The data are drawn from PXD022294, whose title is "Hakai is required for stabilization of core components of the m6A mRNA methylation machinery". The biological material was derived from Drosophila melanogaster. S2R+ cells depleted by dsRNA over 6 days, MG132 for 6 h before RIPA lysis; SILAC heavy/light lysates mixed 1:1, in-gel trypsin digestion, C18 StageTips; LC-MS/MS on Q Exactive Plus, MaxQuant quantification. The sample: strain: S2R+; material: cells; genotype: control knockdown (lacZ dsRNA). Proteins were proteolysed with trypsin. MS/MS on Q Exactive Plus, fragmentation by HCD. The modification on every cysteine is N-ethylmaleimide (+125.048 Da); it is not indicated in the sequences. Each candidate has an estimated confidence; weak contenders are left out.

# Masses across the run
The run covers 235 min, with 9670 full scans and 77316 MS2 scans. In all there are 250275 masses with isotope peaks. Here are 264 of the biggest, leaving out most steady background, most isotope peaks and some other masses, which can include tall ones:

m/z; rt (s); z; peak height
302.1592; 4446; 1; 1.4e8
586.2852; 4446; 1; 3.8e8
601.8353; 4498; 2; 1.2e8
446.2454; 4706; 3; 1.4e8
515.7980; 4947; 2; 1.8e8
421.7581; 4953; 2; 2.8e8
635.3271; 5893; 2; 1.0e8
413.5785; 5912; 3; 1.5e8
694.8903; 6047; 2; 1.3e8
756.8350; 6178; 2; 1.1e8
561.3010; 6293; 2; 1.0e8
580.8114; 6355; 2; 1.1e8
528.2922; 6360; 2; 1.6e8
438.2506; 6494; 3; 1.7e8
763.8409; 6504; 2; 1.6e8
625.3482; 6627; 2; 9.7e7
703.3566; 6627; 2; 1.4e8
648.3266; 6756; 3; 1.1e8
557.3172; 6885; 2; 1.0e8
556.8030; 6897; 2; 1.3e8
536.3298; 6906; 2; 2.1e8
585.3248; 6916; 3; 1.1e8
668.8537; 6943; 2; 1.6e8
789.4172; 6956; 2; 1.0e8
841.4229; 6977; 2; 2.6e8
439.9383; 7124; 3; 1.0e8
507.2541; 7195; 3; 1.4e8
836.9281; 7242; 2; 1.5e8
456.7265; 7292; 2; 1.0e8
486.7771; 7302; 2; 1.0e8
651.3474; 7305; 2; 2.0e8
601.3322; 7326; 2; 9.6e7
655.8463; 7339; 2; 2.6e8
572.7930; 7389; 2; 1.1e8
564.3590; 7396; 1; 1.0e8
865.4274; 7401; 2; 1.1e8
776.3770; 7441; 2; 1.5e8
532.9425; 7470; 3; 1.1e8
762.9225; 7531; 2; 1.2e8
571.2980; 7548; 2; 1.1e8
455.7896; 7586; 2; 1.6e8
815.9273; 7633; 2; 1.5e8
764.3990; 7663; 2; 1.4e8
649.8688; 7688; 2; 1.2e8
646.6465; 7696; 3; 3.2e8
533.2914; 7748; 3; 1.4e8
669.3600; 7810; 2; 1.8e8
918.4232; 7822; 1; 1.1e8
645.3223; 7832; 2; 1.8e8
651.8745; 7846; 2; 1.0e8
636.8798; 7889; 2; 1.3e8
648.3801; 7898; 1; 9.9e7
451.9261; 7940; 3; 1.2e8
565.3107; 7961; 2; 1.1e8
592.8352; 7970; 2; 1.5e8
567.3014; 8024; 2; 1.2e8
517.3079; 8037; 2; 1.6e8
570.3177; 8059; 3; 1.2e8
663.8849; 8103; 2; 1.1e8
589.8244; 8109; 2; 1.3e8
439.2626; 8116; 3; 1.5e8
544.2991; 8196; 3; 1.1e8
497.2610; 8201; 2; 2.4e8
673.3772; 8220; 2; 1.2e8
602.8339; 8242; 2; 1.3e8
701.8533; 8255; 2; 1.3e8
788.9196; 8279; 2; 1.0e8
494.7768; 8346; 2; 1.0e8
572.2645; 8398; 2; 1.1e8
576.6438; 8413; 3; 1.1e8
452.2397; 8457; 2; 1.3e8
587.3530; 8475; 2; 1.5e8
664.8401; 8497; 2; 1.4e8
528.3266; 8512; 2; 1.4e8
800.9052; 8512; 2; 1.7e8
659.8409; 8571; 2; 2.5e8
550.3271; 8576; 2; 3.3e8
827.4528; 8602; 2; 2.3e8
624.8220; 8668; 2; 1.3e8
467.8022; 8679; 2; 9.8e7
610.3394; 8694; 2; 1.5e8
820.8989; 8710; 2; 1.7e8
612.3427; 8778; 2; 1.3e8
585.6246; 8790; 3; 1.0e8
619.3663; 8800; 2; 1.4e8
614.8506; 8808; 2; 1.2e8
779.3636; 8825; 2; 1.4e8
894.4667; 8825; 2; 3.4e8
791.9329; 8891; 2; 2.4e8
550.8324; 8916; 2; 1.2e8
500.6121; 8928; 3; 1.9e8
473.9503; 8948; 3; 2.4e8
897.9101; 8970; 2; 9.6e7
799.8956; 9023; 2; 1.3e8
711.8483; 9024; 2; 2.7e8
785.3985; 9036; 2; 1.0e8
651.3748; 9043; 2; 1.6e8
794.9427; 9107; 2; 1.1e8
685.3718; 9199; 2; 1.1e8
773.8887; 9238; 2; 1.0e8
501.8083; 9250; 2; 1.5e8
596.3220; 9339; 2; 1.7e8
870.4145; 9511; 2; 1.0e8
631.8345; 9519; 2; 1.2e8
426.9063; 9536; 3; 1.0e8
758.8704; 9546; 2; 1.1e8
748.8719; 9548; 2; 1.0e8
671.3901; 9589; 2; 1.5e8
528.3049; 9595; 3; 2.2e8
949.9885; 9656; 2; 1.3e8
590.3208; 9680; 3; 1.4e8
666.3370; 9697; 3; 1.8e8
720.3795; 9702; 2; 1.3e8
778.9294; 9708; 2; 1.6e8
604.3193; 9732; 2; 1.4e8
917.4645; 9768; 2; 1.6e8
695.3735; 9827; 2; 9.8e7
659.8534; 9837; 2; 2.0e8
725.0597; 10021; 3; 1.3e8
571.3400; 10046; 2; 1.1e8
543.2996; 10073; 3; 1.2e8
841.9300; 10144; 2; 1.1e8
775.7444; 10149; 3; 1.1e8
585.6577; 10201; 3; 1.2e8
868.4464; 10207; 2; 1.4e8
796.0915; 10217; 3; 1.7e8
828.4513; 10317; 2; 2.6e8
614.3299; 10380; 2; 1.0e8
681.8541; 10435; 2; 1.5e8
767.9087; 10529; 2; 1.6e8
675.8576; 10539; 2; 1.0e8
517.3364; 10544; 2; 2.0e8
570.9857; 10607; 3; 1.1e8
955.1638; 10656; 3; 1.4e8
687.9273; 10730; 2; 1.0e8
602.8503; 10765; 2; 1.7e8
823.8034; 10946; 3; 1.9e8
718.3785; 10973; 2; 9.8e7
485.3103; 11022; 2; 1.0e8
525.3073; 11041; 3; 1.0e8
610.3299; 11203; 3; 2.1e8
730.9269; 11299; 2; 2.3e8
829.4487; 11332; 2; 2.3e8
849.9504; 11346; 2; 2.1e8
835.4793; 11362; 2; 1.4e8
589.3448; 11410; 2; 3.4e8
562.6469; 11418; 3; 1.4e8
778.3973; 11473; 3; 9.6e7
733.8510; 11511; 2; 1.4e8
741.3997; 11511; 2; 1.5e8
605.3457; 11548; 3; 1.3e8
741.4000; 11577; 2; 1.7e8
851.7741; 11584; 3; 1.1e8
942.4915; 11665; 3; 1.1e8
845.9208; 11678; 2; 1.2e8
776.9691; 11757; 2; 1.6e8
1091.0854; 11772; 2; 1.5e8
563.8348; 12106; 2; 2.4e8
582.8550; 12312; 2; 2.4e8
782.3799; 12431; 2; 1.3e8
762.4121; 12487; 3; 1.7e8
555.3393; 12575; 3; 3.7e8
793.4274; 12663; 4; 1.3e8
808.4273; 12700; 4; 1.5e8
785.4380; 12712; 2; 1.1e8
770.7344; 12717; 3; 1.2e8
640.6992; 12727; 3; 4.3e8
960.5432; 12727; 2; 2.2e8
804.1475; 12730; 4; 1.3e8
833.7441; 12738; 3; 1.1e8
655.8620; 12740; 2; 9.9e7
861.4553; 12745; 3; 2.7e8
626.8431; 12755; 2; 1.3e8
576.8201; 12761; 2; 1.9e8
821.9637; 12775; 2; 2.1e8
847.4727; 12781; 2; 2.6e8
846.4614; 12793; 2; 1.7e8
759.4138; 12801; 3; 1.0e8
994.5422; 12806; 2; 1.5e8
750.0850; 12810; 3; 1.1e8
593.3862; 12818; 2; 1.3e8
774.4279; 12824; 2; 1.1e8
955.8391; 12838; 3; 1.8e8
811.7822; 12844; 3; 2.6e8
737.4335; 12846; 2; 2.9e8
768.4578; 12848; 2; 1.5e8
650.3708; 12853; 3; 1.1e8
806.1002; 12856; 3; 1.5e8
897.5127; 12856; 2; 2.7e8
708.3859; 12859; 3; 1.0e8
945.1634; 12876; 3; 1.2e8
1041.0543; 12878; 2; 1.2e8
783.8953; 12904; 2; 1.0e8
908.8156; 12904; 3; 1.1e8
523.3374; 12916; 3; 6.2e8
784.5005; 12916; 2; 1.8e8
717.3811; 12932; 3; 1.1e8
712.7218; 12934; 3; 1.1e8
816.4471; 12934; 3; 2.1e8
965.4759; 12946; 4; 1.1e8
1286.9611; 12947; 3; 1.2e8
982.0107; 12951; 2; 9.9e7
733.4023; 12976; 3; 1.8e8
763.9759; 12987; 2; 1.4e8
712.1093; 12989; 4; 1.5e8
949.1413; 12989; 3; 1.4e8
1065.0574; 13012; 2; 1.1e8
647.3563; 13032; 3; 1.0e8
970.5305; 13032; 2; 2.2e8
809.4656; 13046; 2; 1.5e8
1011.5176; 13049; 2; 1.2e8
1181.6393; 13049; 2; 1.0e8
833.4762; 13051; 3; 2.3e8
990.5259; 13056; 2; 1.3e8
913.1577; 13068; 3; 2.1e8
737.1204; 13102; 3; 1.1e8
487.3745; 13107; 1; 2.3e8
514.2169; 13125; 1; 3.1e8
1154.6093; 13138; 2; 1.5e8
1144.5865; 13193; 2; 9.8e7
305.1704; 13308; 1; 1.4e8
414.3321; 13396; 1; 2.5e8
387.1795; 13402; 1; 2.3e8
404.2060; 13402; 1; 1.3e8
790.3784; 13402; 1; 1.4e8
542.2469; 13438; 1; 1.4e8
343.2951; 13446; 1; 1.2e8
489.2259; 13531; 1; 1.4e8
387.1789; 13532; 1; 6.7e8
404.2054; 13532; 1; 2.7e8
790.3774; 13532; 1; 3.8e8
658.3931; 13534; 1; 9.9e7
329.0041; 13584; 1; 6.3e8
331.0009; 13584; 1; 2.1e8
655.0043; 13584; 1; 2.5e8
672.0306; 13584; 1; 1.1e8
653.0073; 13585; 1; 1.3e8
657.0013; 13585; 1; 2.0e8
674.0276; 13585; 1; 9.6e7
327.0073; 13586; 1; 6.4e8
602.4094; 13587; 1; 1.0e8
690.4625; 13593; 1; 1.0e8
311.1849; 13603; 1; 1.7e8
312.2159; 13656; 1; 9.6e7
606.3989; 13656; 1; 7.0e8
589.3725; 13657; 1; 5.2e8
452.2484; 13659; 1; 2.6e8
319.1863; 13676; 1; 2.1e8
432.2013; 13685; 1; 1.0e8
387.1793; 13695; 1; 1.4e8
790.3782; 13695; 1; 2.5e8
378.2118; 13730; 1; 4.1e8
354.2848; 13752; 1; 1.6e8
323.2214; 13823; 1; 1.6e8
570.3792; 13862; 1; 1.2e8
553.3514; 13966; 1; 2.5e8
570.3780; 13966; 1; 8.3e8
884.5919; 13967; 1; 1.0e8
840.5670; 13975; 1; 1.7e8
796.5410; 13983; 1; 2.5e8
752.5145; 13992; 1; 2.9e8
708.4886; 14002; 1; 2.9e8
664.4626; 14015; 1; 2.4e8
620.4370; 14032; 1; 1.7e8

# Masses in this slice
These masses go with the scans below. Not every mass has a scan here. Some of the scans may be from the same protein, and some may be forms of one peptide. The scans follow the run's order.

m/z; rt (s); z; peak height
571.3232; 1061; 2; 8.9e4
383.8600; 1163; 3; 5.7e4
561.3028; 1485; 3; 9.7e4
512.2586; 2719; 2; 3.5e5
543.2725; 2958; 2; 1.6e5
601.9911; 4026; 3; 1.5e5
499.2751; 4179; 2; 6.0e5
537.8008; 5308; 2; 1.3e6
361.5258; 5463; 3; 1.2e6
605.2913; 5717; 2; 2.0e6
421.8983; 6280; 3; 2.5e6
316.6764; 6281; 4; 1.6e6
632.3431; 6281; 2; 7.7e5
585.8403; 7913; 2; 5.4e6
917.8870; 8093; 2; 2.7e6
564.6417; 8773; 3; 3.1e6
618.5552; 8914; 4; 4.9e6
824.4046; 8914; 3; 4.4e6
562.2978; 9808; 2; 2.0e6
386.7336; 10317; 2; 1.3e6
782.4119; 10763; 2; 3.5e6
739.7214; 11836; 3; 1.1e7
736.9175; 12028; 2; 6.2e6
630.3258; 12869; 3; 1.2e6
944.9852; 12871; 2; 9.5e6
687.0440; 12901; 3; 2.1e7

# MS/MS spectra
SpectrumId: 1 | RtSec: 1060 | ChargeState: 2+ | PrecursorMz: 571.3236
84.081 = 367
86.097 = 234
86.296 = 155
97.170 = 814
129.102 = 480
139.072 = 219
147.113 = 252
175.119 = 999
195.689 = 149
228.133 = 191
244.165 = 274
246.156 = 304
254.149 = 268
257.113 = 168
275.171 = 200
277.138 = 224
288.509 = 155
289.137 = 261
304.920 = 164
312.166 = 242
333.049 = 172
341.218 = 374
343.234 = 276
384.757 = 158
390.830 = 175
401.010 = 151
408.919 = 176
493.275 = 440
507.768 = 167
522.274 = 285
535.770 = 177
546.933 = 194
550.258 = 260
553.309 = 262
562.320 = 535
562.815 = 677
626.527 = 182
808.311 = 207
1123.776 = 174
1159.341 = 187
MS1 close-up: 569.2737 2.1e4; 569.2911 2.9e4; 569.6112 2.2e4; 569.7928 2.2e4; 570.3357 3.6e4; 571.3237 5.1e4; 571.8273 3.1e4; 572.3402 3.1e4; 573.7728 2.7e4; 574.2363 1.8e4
Best candidate: unidentified

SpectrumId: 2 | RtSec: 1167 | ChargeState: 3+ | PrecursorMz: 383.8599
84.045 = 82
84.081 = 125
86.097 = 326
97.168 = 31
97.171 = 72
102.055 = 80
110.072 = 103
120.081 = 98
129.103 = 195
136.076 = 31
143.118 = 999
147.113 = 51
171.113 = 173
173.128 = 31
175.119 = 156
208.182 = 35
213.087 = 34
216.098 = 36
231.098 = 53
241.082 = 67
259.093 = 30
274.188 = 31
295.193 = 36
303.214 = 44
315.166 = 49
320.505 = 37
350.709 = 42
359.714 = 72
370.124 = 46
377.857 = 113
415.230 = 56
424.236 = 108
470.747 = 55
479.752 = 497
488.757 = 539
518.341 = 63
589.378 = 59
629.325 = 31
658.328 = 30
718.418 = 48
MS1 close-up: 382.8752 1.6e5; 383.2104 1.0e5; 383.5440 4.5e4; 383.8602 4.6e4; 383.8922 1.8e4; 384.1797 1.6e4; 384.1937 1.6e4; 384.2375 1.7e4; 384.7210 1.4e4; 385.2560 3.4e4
Best candidate: [-17.0265]-QKGHSPEEVR
Confidence in the match: very low, 30%
Source protein: Mannosyl-oligosaccharide glucosidase (CG1597, A9UNC0), if the peptide is right
Ion assignments:
175.119 y(1)
84.081 immonium K-NH3
377.857 parent-H2O^3+
110.072 immonium H
84.045 a(1)
102.055 immonium E
315.166 y(5)^2+
274.188 y(2)
629.325 y(5)

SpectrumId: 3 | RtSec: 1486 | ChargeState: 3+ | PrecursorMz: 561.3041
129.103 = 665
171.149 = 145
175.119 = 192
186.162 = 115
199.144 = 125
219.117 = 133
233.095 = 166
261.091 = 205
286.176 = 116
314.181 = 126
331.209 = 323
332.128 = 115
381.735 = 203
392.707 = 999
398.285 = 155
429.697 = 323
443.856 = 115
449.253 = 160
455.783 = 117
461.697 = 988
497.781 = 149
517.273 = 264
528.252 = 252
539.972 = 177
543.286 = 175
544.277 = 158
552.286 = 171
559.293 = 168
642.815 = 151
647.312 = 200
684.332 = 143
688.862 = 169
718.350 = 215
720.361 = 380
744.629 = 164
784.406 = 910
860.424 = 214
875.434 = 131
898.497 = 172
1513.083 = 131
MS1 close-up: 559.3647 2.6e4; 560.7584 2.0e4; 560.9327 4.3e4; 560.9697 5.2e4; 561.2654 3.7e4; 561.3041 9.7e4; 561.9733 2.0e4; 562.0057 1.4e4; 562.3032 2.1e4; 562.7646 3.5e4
Best candidate: LKRPPSM[+15.9949]APQQQQR picked at isotope +1
Confidence in the match: high, 85%
Source protein: Mannosyl-oligosaccharide glucosidase (CG1597, A9UNC0)
Ion assignments:
392.707 y(6)^2+
784.406 y(6)
720.361 y(12)^2+
331.209 b(6)-H2O^2+
175.119 y(1)
559.293 y(4)
449.253 b(8)^2+
398.285 b(3)
497.781 b(9)^2+
332.128 int PSM[+15.9949]

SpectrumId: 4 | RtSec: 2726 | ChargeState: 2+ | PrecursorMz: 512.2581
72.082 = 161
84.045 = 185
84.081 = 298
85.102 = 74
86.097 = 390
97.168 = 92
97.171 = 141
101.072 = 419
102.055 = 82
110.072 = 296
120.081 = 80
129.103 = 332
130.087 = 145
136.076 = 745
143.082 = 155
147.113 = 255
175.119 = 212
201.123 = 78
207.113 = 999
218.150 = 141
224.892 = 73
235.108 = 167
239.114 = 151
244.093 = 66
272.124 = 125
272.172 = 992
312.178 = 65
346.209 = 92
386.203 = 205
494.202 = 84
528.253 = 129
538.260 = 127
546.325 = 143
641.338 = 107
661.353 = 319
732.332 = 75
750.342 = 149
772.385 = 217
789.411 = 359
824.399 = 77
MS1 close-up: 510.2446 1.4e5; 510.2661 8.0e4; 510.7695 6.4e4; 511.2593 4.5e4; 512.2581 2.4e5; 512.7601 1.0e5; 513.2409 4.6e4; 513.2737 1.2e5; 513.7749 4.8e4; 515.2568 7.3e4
Best candidate: AYQDSLQAK
Confidence in the match: very high, 99%
Source protein: Mannosyl-oligosaccharide glucosidase (CG1597, A9UNC0)
Ion assignments:
207.113 a(2)
136.076 immonium Y
101.072 immonium Q
86.097 immonium L/I
789.411 y(7)
129.103 y(1)-H2O
661.353 y(6)
84.081 immonium K-NH3
147.113 y(1)
772.385 y(7)-NH3
386.203 y(7)-H2O^2+
84.045 immonium Q-NH3
235.108 b(2)
130.087 y(1)-NH3
546.325 y(5)
218.150 y(2)
346.209 y(3)
201.123 y(2)-NH3
244.093 int QD

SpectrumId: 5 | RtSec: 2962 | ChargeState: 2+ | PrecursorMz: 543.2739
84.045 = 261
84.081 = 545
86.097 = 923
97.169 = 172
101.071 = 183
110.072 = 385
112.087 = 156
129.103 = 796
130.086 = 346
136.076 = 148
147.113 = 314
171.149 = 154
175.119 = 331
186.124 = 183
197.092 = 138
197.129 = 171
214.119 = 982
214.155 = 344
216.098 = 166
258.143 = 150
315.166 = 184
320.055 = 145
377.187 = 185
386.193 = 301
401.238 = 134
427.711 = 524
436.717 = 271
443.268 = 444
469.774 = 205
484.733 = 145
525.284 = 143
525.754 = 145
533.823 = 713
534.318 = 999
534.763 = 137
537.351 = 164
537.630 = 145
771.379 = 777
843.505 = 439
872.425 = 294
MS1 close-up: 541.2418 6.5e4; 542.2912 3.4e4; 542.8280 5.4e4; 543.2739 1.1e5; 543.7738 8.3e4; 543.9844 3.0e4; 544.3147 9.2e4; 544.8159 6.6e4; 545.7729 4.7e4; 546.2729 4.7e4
Best candidate: VNTPFDHQK
Confidence in the match: low, 40%
Source protein: Mannosyl-oligosaccharide glucosidase (CG1597, A9UNC0), if the peptide is right
Ion assignments:
214.119 b(2)
129.103 y(1)-H2O
771.379 y(6)
84.081 immonium K-NH3
427.711 y(7)-H2O^2+
110.072 immonium H
130.086 y(1)-NH3
147.113 y(1)
386.193 y(6)^2+
872.425 y(7)
436.717 y(7)^2+
84.045 immonium Q-NH3
377.187 y(6)-H2O^2+
315.166 b(3)
101.071 immonium Q
186.124 a(2)
258.143 y(2)-NH3
484.733 y(8)-H2O^2+
197.092 b(2)-NH3
534.763 parent-NH3^2+

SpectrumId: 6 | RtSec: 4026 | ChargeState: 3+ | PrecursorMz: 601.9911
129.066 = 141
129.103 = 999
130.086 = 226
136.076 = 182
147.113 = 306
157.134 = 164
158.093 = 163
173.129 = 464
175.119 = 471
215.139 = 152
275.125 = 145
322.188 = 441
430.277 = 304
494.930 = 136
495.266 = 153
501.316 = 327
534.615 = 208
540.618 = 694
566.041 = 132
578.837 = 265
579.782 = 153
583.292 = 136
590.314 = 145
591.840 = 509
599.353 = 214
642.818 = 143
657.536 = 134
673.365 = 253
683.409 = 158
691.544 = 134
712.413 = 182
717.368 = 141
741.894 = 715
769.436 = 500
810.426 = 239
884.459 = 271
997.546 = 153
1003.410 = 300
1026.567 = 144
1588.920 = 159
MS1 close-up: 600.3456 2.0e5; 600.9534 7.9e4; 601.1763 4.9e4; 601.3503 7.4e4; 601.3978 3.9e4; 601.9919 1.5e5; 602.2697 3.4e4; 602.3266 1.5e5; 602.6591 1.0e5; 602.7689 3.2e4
Best candidate: ALHHYGKIDGPNAALAR
Confidence in the match: very high, 99%
Source protein: Mannosyl-oligosaccharide glucosidase (CG1597, A9UNC0)
Ion assignments:
741.894 y(14)^2+
540.618 y(15)^3+
591.840 y(12)^2+
769.436 y(8)
175.119 y(1)
322.188 b(3)
501.316 y(5)
430.277 y(4)
884.459 y(9)
673.365 y(13)^2+
810.426 y(15)^2+
136.076 immonium Y
712.413 y(7)
157.134 a(2)
158.093 y(1)-NH3
495.266 y(14)^3+ iso1
997.546 y(10)
275.125 int HH
494.930 y(14)^3+

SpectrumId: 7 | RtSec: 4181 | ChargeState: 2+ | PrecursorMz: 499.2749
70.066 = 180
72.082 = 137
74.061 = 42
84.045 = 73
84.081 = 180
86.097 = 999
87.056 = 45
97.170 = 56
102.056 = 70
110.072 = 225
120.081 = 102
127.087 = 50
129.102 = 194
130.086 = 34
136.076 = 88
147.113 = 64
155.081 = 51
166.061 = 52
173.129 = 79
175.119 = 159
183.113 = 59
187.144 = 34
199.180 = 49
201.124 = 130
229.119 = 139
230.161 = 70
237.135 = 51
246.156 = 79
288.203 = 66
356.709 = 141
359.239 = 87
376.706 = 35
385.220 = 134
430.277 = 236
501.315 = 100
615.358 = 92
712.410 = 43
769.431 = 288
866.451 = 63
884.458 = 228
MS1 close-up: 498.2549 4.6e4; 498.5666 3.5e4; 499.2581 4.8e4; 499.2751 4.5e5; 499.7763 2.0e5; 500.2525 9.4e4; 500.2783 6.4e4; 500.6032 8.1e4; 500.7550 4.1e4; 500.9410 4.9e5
Relative to scan 6, the neutral mass is about 806.42 Da lighter. Recurring here: that scan's y(1), y(4), y(5), y(7), y(8) and y(9).
Best candidate: IDGPNAALAR
Confidence in the match: very high, 99%
Source protein: Mannosyl-oligosaccharide glucosidase (CG1597, A9UNC0)
Ion assignments:
86.097 immonium L/I
769.431 y(8)
430.277 y(4)
884.458 y(9)
70.066 immonium P
175.119 y(1)
356.709 y(7)^2+
229.119 b(2)
385.220 y(8)^2+
201.124 a(2)
501.315 y(5)
615.358 y(6)
359.239 y(3)
246.156 y(2)
866.451 y(9)-H2O
155.081 int GP
127.087 int GP-CO
87.056 immonium N
712.410 y(7)
376.706 y(8)-NH3^2+

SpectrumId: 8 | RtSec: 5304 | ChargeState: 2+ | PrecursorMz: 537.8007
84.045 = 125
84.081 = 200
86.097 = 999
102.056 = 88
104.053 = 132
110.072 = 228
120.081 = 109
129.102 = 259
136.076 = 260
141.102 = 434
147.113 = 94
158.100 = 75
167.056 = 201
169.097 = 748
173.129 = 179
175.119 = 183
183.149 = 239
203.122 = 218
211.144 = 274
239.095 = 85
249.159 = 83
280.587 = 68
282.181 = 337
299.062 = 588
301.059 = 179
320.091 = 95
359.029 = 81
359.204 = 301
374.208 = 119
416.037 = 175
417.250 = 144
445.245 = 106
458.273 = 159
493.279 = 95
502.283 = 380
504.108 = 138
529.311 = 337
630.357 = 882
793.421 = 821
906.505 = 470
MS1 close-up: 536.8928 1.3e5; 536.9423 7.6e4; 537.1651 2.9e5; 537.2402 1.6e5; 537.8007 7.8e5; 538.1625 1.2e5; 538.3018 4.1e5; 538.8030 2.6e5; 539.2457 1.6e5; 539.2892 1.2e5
Best candidate: APLYTAVPSR
Confidence in the match: very high, 99%
Source protein: Mannosyl-oligosaccharide glucosidase (CG1597, A9UNC0)
Ion assignments:
86.097 immonium L/I
630.357 y(6)
793.421 y(7)
169.097 b(2)
906.505 y(8)
141.102 a(2)
502.283 y(9)^2+
282.181 b(3)
529.311 y(5)
359.204 y(3)
211.144 int PL
136.076 immonium Y
183.149 int PL-CO
175.119 y(1)
458.273 y(4)
417.250 a(4)
374.208 int PLY
445.245 b(4)
493.279 y(9)-H2O^2+

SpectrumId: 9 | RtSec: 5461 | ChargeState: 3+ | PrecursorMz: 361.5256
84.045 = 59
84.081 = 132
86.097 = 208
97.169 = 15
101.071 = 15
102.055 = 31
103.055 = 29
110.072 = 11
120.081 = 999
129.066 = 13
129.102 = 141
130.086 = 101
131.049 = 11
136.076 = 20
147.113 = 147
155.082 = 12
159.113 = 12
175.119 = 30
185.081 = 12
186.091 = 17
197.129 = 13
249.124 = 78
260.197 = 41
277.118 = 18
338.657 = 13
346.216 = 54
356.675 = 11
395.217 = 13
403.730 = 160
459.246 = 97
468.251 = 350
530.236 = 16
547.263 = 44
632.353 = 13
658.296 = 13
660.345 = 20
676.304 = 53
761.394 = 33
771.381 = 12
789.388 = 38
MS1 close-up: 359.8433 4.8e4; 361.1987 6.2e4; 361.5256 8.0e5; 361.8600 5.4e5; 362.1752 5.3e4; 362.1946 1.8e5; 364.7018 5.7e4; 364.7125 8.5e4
Best candidate: FEDRFQLK
Confidence in the match: high, 90%
Source protein: Mannosyl-oligosaccharide glucosidase (CG1597, A9UNC0)
Ion assignments:
120.081 immonium F
468.251 y(7)^2+
86.097 immonium L/I
403.730 y(6)^2+
147.113 y(1)
129.102 y(1)-H2O
84.081 immonium K-NH3
130.086 y(1)-NH3
459.246 y(7)-H2O^2+
249.124 a(2)
84.045 immonium E-H2O
346.216 y(5)^2+
547.263 int DRFQ
260.197 y(2)
102.055 immonium E
277.118 b(2)
530.236 b(4)-H2O
101.071 immonium Q
395.217 y(6)-NH3^2+

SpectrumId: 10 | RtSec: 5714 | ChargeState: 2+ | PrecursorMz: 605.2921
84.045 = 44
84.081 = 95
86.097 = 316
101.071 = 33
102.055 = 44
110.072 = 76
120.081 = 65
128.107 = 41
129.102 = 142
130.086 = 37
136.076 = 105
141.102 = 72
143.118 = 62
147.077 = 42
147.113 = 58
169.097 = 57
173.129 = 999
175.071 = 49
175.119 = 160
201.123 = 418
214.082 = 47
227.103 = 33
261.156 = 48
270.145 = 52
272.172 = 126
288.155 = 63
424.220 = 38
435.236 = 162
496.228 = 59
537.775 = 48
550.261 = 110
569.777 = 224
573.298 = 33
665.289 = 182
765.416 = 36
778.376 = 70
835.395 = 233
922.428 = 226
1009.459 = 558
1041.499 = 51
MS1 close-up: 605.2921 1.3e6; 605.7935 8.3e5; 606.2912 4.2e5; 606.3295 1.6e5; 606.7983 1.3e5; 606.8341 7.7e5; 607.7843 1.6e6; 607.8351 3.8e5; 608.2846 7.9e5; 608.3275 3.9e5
Best candidate: SLSSGLDDYPR
Confidence in the match: very high, 99%
Source protein: Mannosyl-oligosaccharide glucosidase (CG1597, A9UNC0)
Ion assignments:
173.129 a(2)
1009.459 y(9)
201.123 b(2)
86.097 immonium L/I
835.395 y(7)
922.428 y(8)
665.289 y(5)
435.236 y(3)
175.119 y(1)
272.172 y(2)
550.261 y(4)
136.076 immonium Y
778.376 y(6)
288.155 b(3)
496.228 y(9)-H2O^2+
270.145 b(3)-H2O
175.071 int SS
147.077 int SS-CO

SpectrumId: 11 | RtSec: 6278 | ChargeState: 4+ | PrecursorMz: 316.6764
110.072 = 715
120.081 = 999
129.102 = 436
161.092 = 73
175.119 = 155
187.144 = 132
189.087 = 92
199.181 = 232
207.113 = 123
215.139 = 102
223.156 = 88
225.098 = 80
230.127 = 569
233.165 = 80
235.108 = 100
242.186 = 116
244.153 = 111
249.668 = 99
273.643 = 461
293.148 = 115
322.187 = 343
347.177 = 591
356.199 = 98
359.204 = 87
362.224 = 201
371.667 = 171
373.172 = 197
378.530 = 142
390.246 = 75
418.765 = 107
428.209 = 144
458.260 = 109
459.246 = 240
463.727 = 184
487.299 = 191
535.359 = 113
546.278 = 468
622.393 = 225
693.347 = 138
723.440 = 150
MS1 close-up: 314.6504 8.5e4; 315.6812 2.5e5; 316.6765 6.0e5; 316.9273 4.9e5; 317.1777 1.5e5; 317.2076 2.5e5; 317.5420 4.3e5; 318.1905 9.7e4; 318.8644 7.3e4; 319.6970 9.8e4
Best candidate: LKDTLFSHFR
Confidence in the match: very high, 99%
Source protein: Mannosyl-oligosaccharide glucosidase (CG1597, A9UNC0)
Ion assignments:
120.081 immonium F
110.072 immonium H
347.177 y(5)^2+
230.127 y(3)^2+
546.278 y(4)
273.643 y(4)^2+
322.187 y(2)
459.246 y(3)
175.119 y(1)
693.347 y(5)
187.144 int TL-CO
207.113 int FS-CO
242.186 b(2)
458.260 b(4)
215.139 int TL
235.108 int FS
225.098 int SH

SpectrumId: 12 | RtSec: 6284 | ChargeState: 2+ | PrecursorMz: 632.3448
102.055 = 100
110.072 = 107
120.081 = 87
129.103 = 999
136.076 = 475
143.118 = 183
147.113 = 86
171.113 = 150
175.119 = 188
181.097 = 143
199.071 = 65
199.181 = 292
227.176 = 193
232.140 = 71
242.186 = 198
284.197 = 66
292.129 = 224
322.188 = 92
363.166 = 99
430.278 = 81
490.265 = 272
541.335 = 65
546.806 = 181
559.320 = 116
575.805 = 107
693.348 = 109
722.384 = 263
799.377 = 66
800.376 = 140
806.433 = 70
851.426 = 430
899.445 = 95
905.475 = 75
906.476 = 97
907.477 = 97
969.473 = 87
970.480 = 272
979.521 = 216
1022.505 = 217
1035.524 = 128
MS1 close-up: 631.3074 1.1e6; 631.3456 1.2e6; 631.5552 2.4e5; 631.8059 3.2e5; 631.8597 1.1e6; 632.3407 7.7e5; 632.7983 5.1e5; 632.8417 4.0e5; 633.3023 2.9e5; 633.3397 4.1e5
Same neutral mass as scan 11, at another charge and at about the same time. Shared peaks include that scan's b(2), y(1), y(2) and y(5).
Best candidate: LKDTLFSHFR
Confidence in the match: very high, 99%
Source protein: Mannosyl-oligosaccharide glucosidase (CG1597, A9UNC0)
Ion assignments:
1022.505 y(8)
242.186 b(2)
175.119 y(1)
693.348 y(5)
575.805 y(9)^2+
110.072 immonium H
907.477 y(7)
322.188 y(2)
120.081 immonium F
806.433 y(6)

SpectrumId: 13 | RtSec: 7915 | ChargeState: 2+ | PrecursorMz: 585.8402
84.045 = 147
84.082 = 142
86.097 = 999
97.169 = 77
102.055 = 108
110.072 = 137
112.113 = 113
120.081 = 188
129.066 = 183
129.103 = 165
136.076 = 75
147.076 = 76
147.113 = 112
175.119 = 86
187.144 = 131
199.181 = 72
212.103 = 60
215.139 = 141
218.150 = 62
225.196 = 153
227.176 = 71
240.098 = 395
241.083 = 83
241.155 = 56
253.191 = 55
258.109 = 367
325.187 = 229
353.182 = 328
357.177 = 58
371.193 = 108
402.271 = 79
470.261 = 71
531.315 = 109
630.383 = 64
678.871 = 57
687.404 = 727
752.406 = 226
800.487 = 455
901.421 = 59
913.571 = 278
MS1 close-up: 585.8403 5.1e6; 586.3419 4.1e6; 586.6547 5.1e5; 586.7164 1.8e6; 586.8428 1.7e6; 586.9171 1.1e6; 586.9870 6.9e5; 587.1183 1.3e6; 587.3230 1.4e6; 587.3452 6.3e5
Best candidate: EQILGVEALAK
Confidence in the match: very high, 99%
Source protein: Mannosyl-oligosaccharide glucosidase (CG1597, A9UNC0)
Ion assignments:
86.097 immonium L/I
687.404 y(7)
800.487 y(8)
240.098 b(2)-H2O
258.109 b(2)
353.182 b(3)-H2O
913.571 y(9)
129.103 y(1)-H2O
84.045 immonium E-H2O
84.082 immonium K-NH3
147.113 y(1)
531.315 y(5)
371.193 b(3)
102.055 a(1)
241.083 b(2)-NH3
402.271 y(4)
199.181 int IL-CO
227.176 int IL
630.383 y(6)
218.150 y(2)
357.177 int GVEA

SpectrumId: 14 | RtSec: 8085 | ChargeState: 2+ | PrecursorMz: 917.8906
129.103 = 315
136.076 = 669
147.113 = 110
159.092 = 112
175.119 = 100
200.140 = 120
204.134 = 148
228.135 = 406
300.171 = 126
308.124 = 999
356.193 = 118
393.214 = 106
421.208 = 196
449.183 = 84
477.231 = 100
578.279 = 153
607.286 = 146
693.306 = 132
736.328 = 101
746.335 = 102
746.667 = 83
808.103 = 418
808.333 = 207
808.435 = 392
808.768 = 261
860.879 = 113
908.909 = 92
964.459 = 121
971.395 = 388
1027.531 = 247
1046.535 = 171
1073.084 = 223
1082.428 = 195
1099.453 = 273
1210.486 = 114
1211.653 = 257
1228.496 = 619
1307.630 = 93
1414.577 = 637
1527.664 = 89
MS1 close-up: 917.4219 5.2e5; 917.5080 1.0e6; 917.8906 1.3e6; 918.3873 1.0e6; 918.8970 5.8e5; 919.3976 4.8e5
Best candidate: SGYLWEQYDDTSGEGK
Confidence in the match: very high, 99%
Source protein: Mannosyl-oligosaccharide glucosidase (CG1597, A9UNC0)
Ion assignments:
308.124 b(3)
136.076 immonium Y
1414.577 y(12)
1228.496 y(11)
971.395 y(9)
129.103 y(1)-H2O
1099.453 y(10)
808.333 y(8)
421.208 b(4)
1082.428 y(10)-NH3
578.279 y(6)
204.134 y(2)
607.286 b(5)
693.306 y(7)
300.171 int LW
1210.486 y(11)-H2O
159.092 immonium W
147.113 y(1)
393.214 a(4)
736.328 b(6)
477.231 y(5)
1527.664 y(13)

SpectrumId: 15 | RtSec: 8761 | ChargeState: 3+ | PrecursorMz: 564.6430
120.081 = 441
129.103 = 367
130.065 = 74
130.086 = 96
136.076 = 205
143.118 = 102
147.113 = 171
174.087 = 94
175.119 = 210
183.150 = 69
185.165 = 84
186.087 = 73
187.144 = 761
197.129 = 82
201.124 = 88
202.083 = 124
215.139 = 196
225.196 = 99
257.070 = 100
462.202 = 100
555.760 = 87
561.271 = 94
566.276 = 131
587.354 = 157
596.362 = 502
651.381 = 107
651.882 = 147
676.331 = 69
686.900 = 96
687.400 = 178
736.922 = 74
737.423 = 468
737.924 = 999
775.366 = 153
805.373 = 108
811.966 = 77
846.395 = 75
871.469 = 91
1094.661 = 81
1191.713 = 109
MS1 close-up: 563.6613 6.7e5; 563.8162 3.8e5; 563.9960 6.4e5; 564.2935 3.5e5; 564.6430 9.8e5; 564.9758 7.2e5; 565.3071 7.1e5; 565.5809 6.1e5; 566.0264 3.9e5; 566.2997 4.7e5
Best candidate: NSNANPPTFFLTLKK
Confidence in the match: high, 90%
Source protein: Mannosyl-oligosaccharide glucosidase (CG1597, A9UNC0)
Ion assignments:
596.362 y(10)^2+
120.081 immonium F
129.103 y(1)-H2O
147.113 y(1)
587.354 y(10)-H2O^2+
202.083 b(2)
1191.713 y(10)
130.086 y(1)-NH3
174.087 a(2)
1094.661 y(9)
736.922 y(13)-H2O^2+

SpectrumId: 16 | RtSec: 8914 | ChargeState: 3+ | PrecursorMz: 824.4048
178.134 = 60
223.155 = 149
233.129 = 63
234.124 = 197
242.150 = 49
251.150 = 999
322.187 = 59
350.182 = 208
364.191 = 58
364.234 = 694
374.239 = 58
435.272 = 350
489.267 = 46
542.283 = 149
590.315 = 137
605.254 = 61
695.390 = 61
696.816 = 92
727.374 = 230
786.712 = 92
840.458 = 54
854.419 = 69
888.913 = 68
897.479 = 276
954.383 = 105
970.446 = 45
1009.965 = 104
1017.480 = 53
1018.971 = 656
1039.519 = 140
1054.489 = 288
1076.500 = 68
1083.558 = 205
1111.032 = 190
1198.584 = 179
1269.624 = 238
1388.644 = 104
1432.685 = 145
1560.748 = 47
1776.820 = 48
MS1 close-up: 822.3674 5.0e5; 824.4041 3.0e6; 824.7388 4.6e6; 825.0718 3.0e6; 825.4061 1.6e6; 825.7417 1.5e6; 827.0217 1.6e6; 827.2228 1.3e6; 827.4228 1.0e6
Best candidate: LHLAPYSEQYADWGLHTDQVK
Confidence in the match: very high, 99%
Source protein: Mannosyl-oligosaccharide glucosidase (CG1597, A9UNC0)
Ion assignments:
251.150 b(2)
364.234 b(3)
1018.971 y(17)^2+
435.272 b(4)
1054.489 y(18)^2+
897.479 y(8)
1269.624 y(11)
727.374 y(6)
1083.558 y(9)
1111.032 y(19)^2+
1198.584 y(10)
223.155 a(2)
542.283 y(9)^2+
1432.685 y(12)
1039.519 b(9)
590.315 y(5)
1388.644 b(12)
1009.965 y(17)-H2O^2+
786.712 y(20)^3+
888.913 y(15)^2+
605.254 int PYSEQ
695.390 b(6)
322.187 int HLA
374.239 y(3)
364.191 y(6)^2+
840.458 y(7)
1776.820 y(15)
1560.748 y(13)
489.267 y(4)
970.446 y(16)^2+

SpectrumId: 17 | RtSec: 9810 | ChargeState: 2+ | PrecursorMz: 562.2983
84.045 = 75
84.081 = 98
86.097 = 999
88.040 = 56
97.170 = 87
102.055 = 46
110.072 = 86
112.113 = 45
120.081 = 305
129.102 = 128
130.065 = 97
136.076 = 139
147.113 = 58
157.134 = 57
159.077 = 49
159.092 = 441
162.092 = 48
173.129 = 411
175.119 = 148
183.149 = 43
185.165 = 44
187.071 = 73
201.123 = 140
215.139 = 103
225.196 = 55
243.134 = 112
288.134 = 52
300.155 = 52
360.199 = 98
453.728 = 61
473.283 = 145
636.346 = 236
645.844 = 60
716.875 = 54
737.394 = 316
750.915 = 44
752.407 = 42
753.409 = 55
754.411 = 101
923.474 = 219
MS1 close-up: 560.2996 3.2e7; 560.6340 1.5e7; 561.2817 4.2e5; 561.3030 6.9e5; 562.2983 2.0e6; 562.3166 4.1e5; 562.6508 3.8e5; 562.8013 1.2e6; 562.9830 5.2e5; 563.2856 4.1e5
Best candidate: SLWTYLANR
Confidence in the match: very high, 99%
Source protein: Tubulin tyrosine ligase-like 4A, isoform D (TTLL4A, Q8IPB2)
Ion assignments:
86.097 immonium L/I
159.092 immonium W
173.129 a(2)
737.394 y(6)
636.346 y(5)
923.474 y(7)
175.119 y(1)
473.283 y(4)
201.123 b(2)
136.076 immonium Y
360.199 y(3)
453.728 y(7)-NH3^2+
288.134 int WT

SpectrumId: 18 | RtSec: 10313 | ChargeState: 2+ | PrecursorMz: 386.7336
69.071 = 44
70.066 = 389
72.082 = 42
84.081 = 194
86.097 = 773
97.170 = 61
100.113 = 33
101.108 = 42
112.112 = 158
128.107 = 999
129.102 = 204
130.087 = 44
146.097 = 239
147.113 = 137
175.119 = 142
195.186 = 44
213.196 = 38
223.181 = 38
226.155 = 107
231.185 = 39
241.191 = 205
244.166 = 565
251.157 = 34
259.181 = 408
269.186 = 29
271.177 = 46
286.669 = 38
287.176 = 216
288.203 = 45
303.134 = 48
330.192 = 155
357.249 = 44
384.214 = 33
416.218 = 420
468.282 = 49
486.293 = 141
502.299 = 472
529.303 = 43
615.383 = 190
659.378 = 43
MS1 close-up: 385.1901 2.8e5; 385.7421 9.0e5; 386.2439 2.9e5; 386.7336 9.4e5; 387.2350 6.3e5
Best candidate: KSAELPK
Confidence in the match: high, 90%
Source protein: Uncharacterized protein (Dmel\CG6026, Q9VE07)
Ion assignments:
86.097 immonium L/I
244.166 y(2)
416.218 b(4)
259.181 a(3)
70.066 immonium P
287.176 b(3)
129.102 y(1)-H2O
84.081 immonium K-NH3
486.293 y(4)
147.113 y(1)
226.155 y(2)-H2O
468.282 y(4)-H2O
130.087 y(1)-NH3
357.249 y(3)
529.303 b(5)
101.108 a(1)

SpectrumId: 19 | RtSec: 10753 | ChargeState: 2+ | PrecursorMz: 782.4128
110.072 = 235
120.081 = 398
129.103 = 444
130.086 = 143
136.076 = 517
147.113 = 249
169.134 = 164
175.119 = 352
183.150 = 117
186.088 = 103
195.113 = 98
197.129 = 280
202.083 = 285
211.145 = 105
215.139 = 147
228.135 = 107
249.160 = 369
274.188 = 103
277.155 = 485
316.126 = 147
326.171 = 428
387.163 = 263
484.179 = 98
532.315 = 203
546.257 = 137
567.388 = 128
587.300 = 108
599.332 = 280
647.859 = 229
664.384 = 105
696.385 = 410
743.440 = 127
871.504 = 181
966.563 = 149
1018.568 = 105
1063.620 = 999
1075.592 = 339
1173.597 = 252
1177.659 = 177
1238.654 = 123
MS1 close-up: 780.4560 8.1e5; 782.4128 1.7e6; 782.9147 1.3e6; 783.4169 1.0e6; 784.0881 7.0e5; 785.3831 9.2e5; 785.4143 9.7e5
Relative to scan 15, the neutral mass is about 128.10 Da lighter. Shared peaks include that scan's b(2) and y(1). Moved by the same mass, divided by the ion's charge: that scan's y(9) to 966.563 (y(8) here), y(10) to 1063.620 (y(9) here), y(10)^2+ to 532.315 (y(9)^2+ here).
Best candidate: NSNANPPTFFLTLK
Confidence in the match: high, 90%
Source protein: Mannosyl-oligosaccharide glucosidase (CG1597, A9UNC0)
Ion assignments:
1063.620 y(9)
129.103 y(1)-H2O
120.081 immonium F
202.083 b(2)
387.163 b(4)
147.113 y(1)
532.315 y(9)^2+
1177.659 y(10)
966.563 y(8)
316.126 b(3)
130.086 y(1)-NH3
484.179 b(5)-NH3

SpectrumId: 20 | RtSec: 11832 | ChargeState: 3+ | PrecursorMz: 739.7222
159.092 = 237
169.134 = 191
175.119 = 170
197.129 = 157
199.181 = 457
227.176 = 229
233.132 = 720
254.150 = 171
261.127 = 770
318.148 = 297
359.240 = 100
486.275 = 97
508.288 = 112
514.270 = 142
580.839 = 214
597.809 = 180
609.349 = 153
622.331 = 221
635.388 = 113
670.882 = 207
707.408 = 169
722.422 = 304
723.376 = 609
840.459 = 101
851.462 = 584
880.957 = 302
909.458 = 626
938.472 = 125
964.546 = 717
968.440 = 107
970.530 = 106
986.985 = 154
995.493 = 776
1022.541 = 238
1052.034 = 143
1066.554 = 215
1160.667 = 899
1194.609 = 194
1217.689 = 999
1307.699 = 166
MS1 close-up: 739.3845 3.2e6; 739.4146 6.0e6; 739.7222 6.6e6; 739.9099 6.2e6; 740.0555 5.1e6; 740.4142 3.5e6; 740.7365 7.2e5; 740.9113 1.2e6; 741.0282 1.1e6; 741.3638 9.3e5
Best candidate: LLNDLRDPEQLWTNYGLR picked at isotope +1
Confidence in the match: very high, 99%
Source protein: Mannosyl-oligosaccharide glucosidase (CG1597, A9UNC0)
Ion assignments:
995.493 y(16)^2+
909.458 y(7)
723.376 y(6)
199.181 a(2)
880.957 y(14)^2+
1022.541 y(8)
159.092 immonium W
227.176 b(2)
622.331 y(5)
1066.554 b(9)
1194.609 b(10)
597.809 b(10)^2+
175.119 y(1)
1307.699 b(11)
986.985 y(16)-NH3^2+
1052.034 y(17)^2+
938.472 y(15)^2+
508.288 y(4)
840.459 b(7)

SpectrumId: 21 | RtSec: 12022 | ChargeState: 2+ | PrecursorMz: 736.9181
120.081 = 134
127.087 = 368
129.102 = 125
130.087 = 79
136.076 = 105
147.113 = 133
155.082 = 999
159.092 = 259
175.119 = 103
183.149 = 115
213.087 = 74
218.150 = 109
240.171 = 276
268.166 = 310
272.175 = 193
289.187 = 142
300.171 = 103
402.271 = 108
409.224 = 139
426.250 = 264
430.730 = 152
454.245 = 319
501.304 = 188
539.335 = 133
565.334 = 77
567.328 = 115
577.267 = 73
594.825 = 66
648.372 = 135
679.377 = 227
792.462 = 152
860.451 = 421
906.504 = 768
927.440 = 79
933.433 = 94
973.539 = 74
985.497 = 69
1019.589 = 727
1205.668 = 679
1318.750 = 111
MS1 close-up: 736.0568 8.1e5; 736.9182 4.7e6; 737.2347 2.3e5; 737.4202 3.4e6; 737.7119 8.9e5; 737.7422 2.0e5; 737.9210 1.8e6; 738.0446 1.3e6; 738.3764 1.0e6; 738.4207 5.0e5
Best candidate: GPIWININYLAAK
Confidence in the match: very high, 99%
Source protein: Mannosyl-oligosaccharide glucosidase (CG1597, A9UNC0)
Ion assignments:
155.082 b(2)
906.504 y(8)
1019.589 y(9)
1205.668 y(10)
127.087 a(2)
454.245 b(4)
268.166 b(3)
240.171 a(3)
426.250 a(4)
159.092 immonium W
679.377 y(6)
272.175 int IW-CO
792.462 y(7)
289.187 y(3)
147.113 y(1)
539.335 a(5)
129.102 y(1)-H2O
567.328 b(5)
1318.750 y(11)
218.150 y(2)
402.271 y(4)
136.076 immonium Y
300.171 int IW
130.087 y(1)-NH3
565.334 y(5)
594.825 y(10)-NH3^2+

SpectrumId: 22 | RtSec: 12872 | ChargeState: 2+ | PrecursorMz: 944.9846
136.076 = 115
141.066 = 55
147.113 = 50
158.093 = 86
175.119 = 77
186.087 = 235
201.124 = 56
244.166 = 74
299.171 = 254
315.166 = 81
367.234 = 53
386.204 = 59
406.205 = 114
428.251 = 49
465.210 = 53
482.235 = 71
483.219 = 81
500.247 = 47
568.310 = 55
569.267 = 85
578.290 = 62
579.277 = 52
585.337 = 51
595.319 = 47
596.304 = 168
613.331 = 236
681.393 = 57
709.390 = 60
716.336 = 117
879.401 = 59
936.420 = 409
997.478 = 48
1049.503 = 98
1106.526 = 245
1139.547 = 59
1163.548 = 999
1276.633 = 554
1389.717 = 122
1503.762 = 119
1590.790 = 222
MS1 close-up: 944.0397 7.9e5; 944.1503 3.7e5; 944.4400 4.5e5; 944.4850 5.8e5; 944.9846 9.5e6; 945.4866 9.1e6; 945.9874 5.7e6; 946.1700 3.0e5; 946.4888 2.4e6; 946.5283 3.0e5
Best candidate: NALSNLLGGIGYFYGSSR
Confidence in the match: very high, 99%
Source protein: Mannosyl-oligosaccharide glucosidase (CG1597, A9UNC0)
Ion assignments:
1163.548 y(11)
1276.633 y(12)
936.420 y(8)
299.171 b(3)
1106.526 y(10)
613.331 b(6)
186.087 b(2)
1590.790 y(15)
596.304 b(6)-NH3
1389.717 y(13)
1503.762 y(14)
716.336 y(6)
136.076 immonium Y
406.205 y(4)
1049.503 y(9)
158.093 a(2)
569.267 y(5)
483.219 b(5)-NH3
315.166 int LSN
175.119 y(1)
482.235 b(5)-H2O
709.390 b(7)-NH3
386.204 b(4)
879.401 y(7)
201.124 int LS
585.337 a(6)
428.251 int LSNL
500.247 b(5)
595.319 b(6)-H2O

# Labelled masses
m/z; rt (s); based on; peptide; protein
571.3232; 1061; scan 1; unassigned; -
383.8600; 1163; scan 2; [-17.0265]-QKGHSPEEVR (only a guess); Mannosyl-oligosaccharide glucosidase (A9UNC0), if the peptide is right
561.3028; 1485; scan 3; LKRPPSM[+15.9949]APQQQQR picked at isotope +1; Mannosyl-oligosaccharide glucosidase (A9UNC0)
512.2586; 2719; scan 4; AYQDSLQAK; Mannosyl-oligosaccharide glucosidase (A9UNC0)
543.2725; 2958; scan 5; VNTPFDHQK (only a guess); Mannosyl-oligosaccharide glucosidase (A9UNC0), if the peptide is right
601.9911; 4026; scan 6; ALHHYGKIDGPNAALAR; Mannosyl-oligosaccharide glucosidase (A9UNC0)
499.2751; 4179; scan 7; IDGPNAALAR; Mannosyl-oligosaccharide glucosidase (A9UNC0)
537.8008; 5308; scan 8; APLYTAVPSR; Mannosyl-oligosaccharide glucosidase (A9UNC0)
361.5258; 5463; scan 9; FEDRFQLK; Mannosyl-oligosaccharide glucosidase (A9UNC0)
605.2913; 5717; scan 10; SLSSGLDDYPR; Mannosyl-oligosaccharide glucosidase (A9UNC0)
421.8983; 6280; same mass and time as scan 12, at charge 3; LKDTLFSHFR; Mannosyl-oligosaccharide glucosidase (A9UNC0)
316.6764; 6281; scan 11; LKDTLFSHFR; Mannosyl-oligosaccharide glucosidase (A9UNC0)
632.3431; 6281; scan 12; LKDTLFSHFR; Mannosyl-oligosaccharide glucosidase (A9UNC0)
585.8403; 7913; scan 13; EQILGVEALAK; Mannosyl-oligosaccharide glucosidase (A9UNC0)
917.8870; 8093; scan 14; SGYLWEQYDDTSGEGK; Mannosyl-oligosaccharide glucosidase (A9UNC0)
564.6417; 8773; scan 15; NSNANPPTFFLTLKK; Mannosyl-oligosaccharide glucosidase (A9UNC0)
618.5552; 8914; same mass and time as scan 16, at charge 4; LHLAPYSEQYADWGLHTDQVK; Mannosyl-oligosaccharide glucosidase (A9UNC0)
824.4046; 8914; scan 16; LHLAPYSEQYADWGLHTDQVK; Mannosyl-oligosaccharide glucosidase (A9UNC0)
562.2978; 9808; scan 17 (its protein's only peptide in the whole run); SLWTYLANR; TTLL4A (rests on one peptide)
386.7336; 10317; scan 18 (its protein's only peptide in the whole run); KSAELPK; Uncharacterized protein (Q9VE07) (rests on one peptide)
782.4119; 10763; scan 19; NSNANPPTFFLTLK; Mannosyl-oligosaccharide glucosidase (A9UNC0)
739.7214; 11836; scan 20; LLNDLRDPEQLWTNYGLR picked at isotope +1; Mannosyl-oligosaccharide glucosidase (A9UNC0)
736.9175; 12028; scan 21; GPIWININYLAAK; Mannosyl-oligosaccharide glucosidase (A9UNC0)
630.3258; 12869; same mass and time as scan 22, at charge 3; NALSNLLGGIGYFYGSSR; Mannosyl-oligosaccharide glucosidase (A9UNC0)
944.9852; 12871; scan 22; NALSNLLGGIGYFYGSSR; Mannosyl-oligosaccharide glucosidase (A9UNC0)
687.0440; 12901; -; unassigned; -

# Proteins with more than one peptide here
- Scans 3, 4, 6, 7, 8, 9, 10, 11, 12, 13, 14, 15, 16, 19, 20, 21 and 22: 16 peptides of Mannosyl-oligosaccharide glucosidase (CG1597, A9UNC0). These scans cover residues 315-324, 393-401, 409-416, 430-447, 462-471, 517-527, 537-551, 612-622, 676-710, 761-778, 801-830 and 851-866 of its 886 residues. Scans 2 and 5 may belong here too.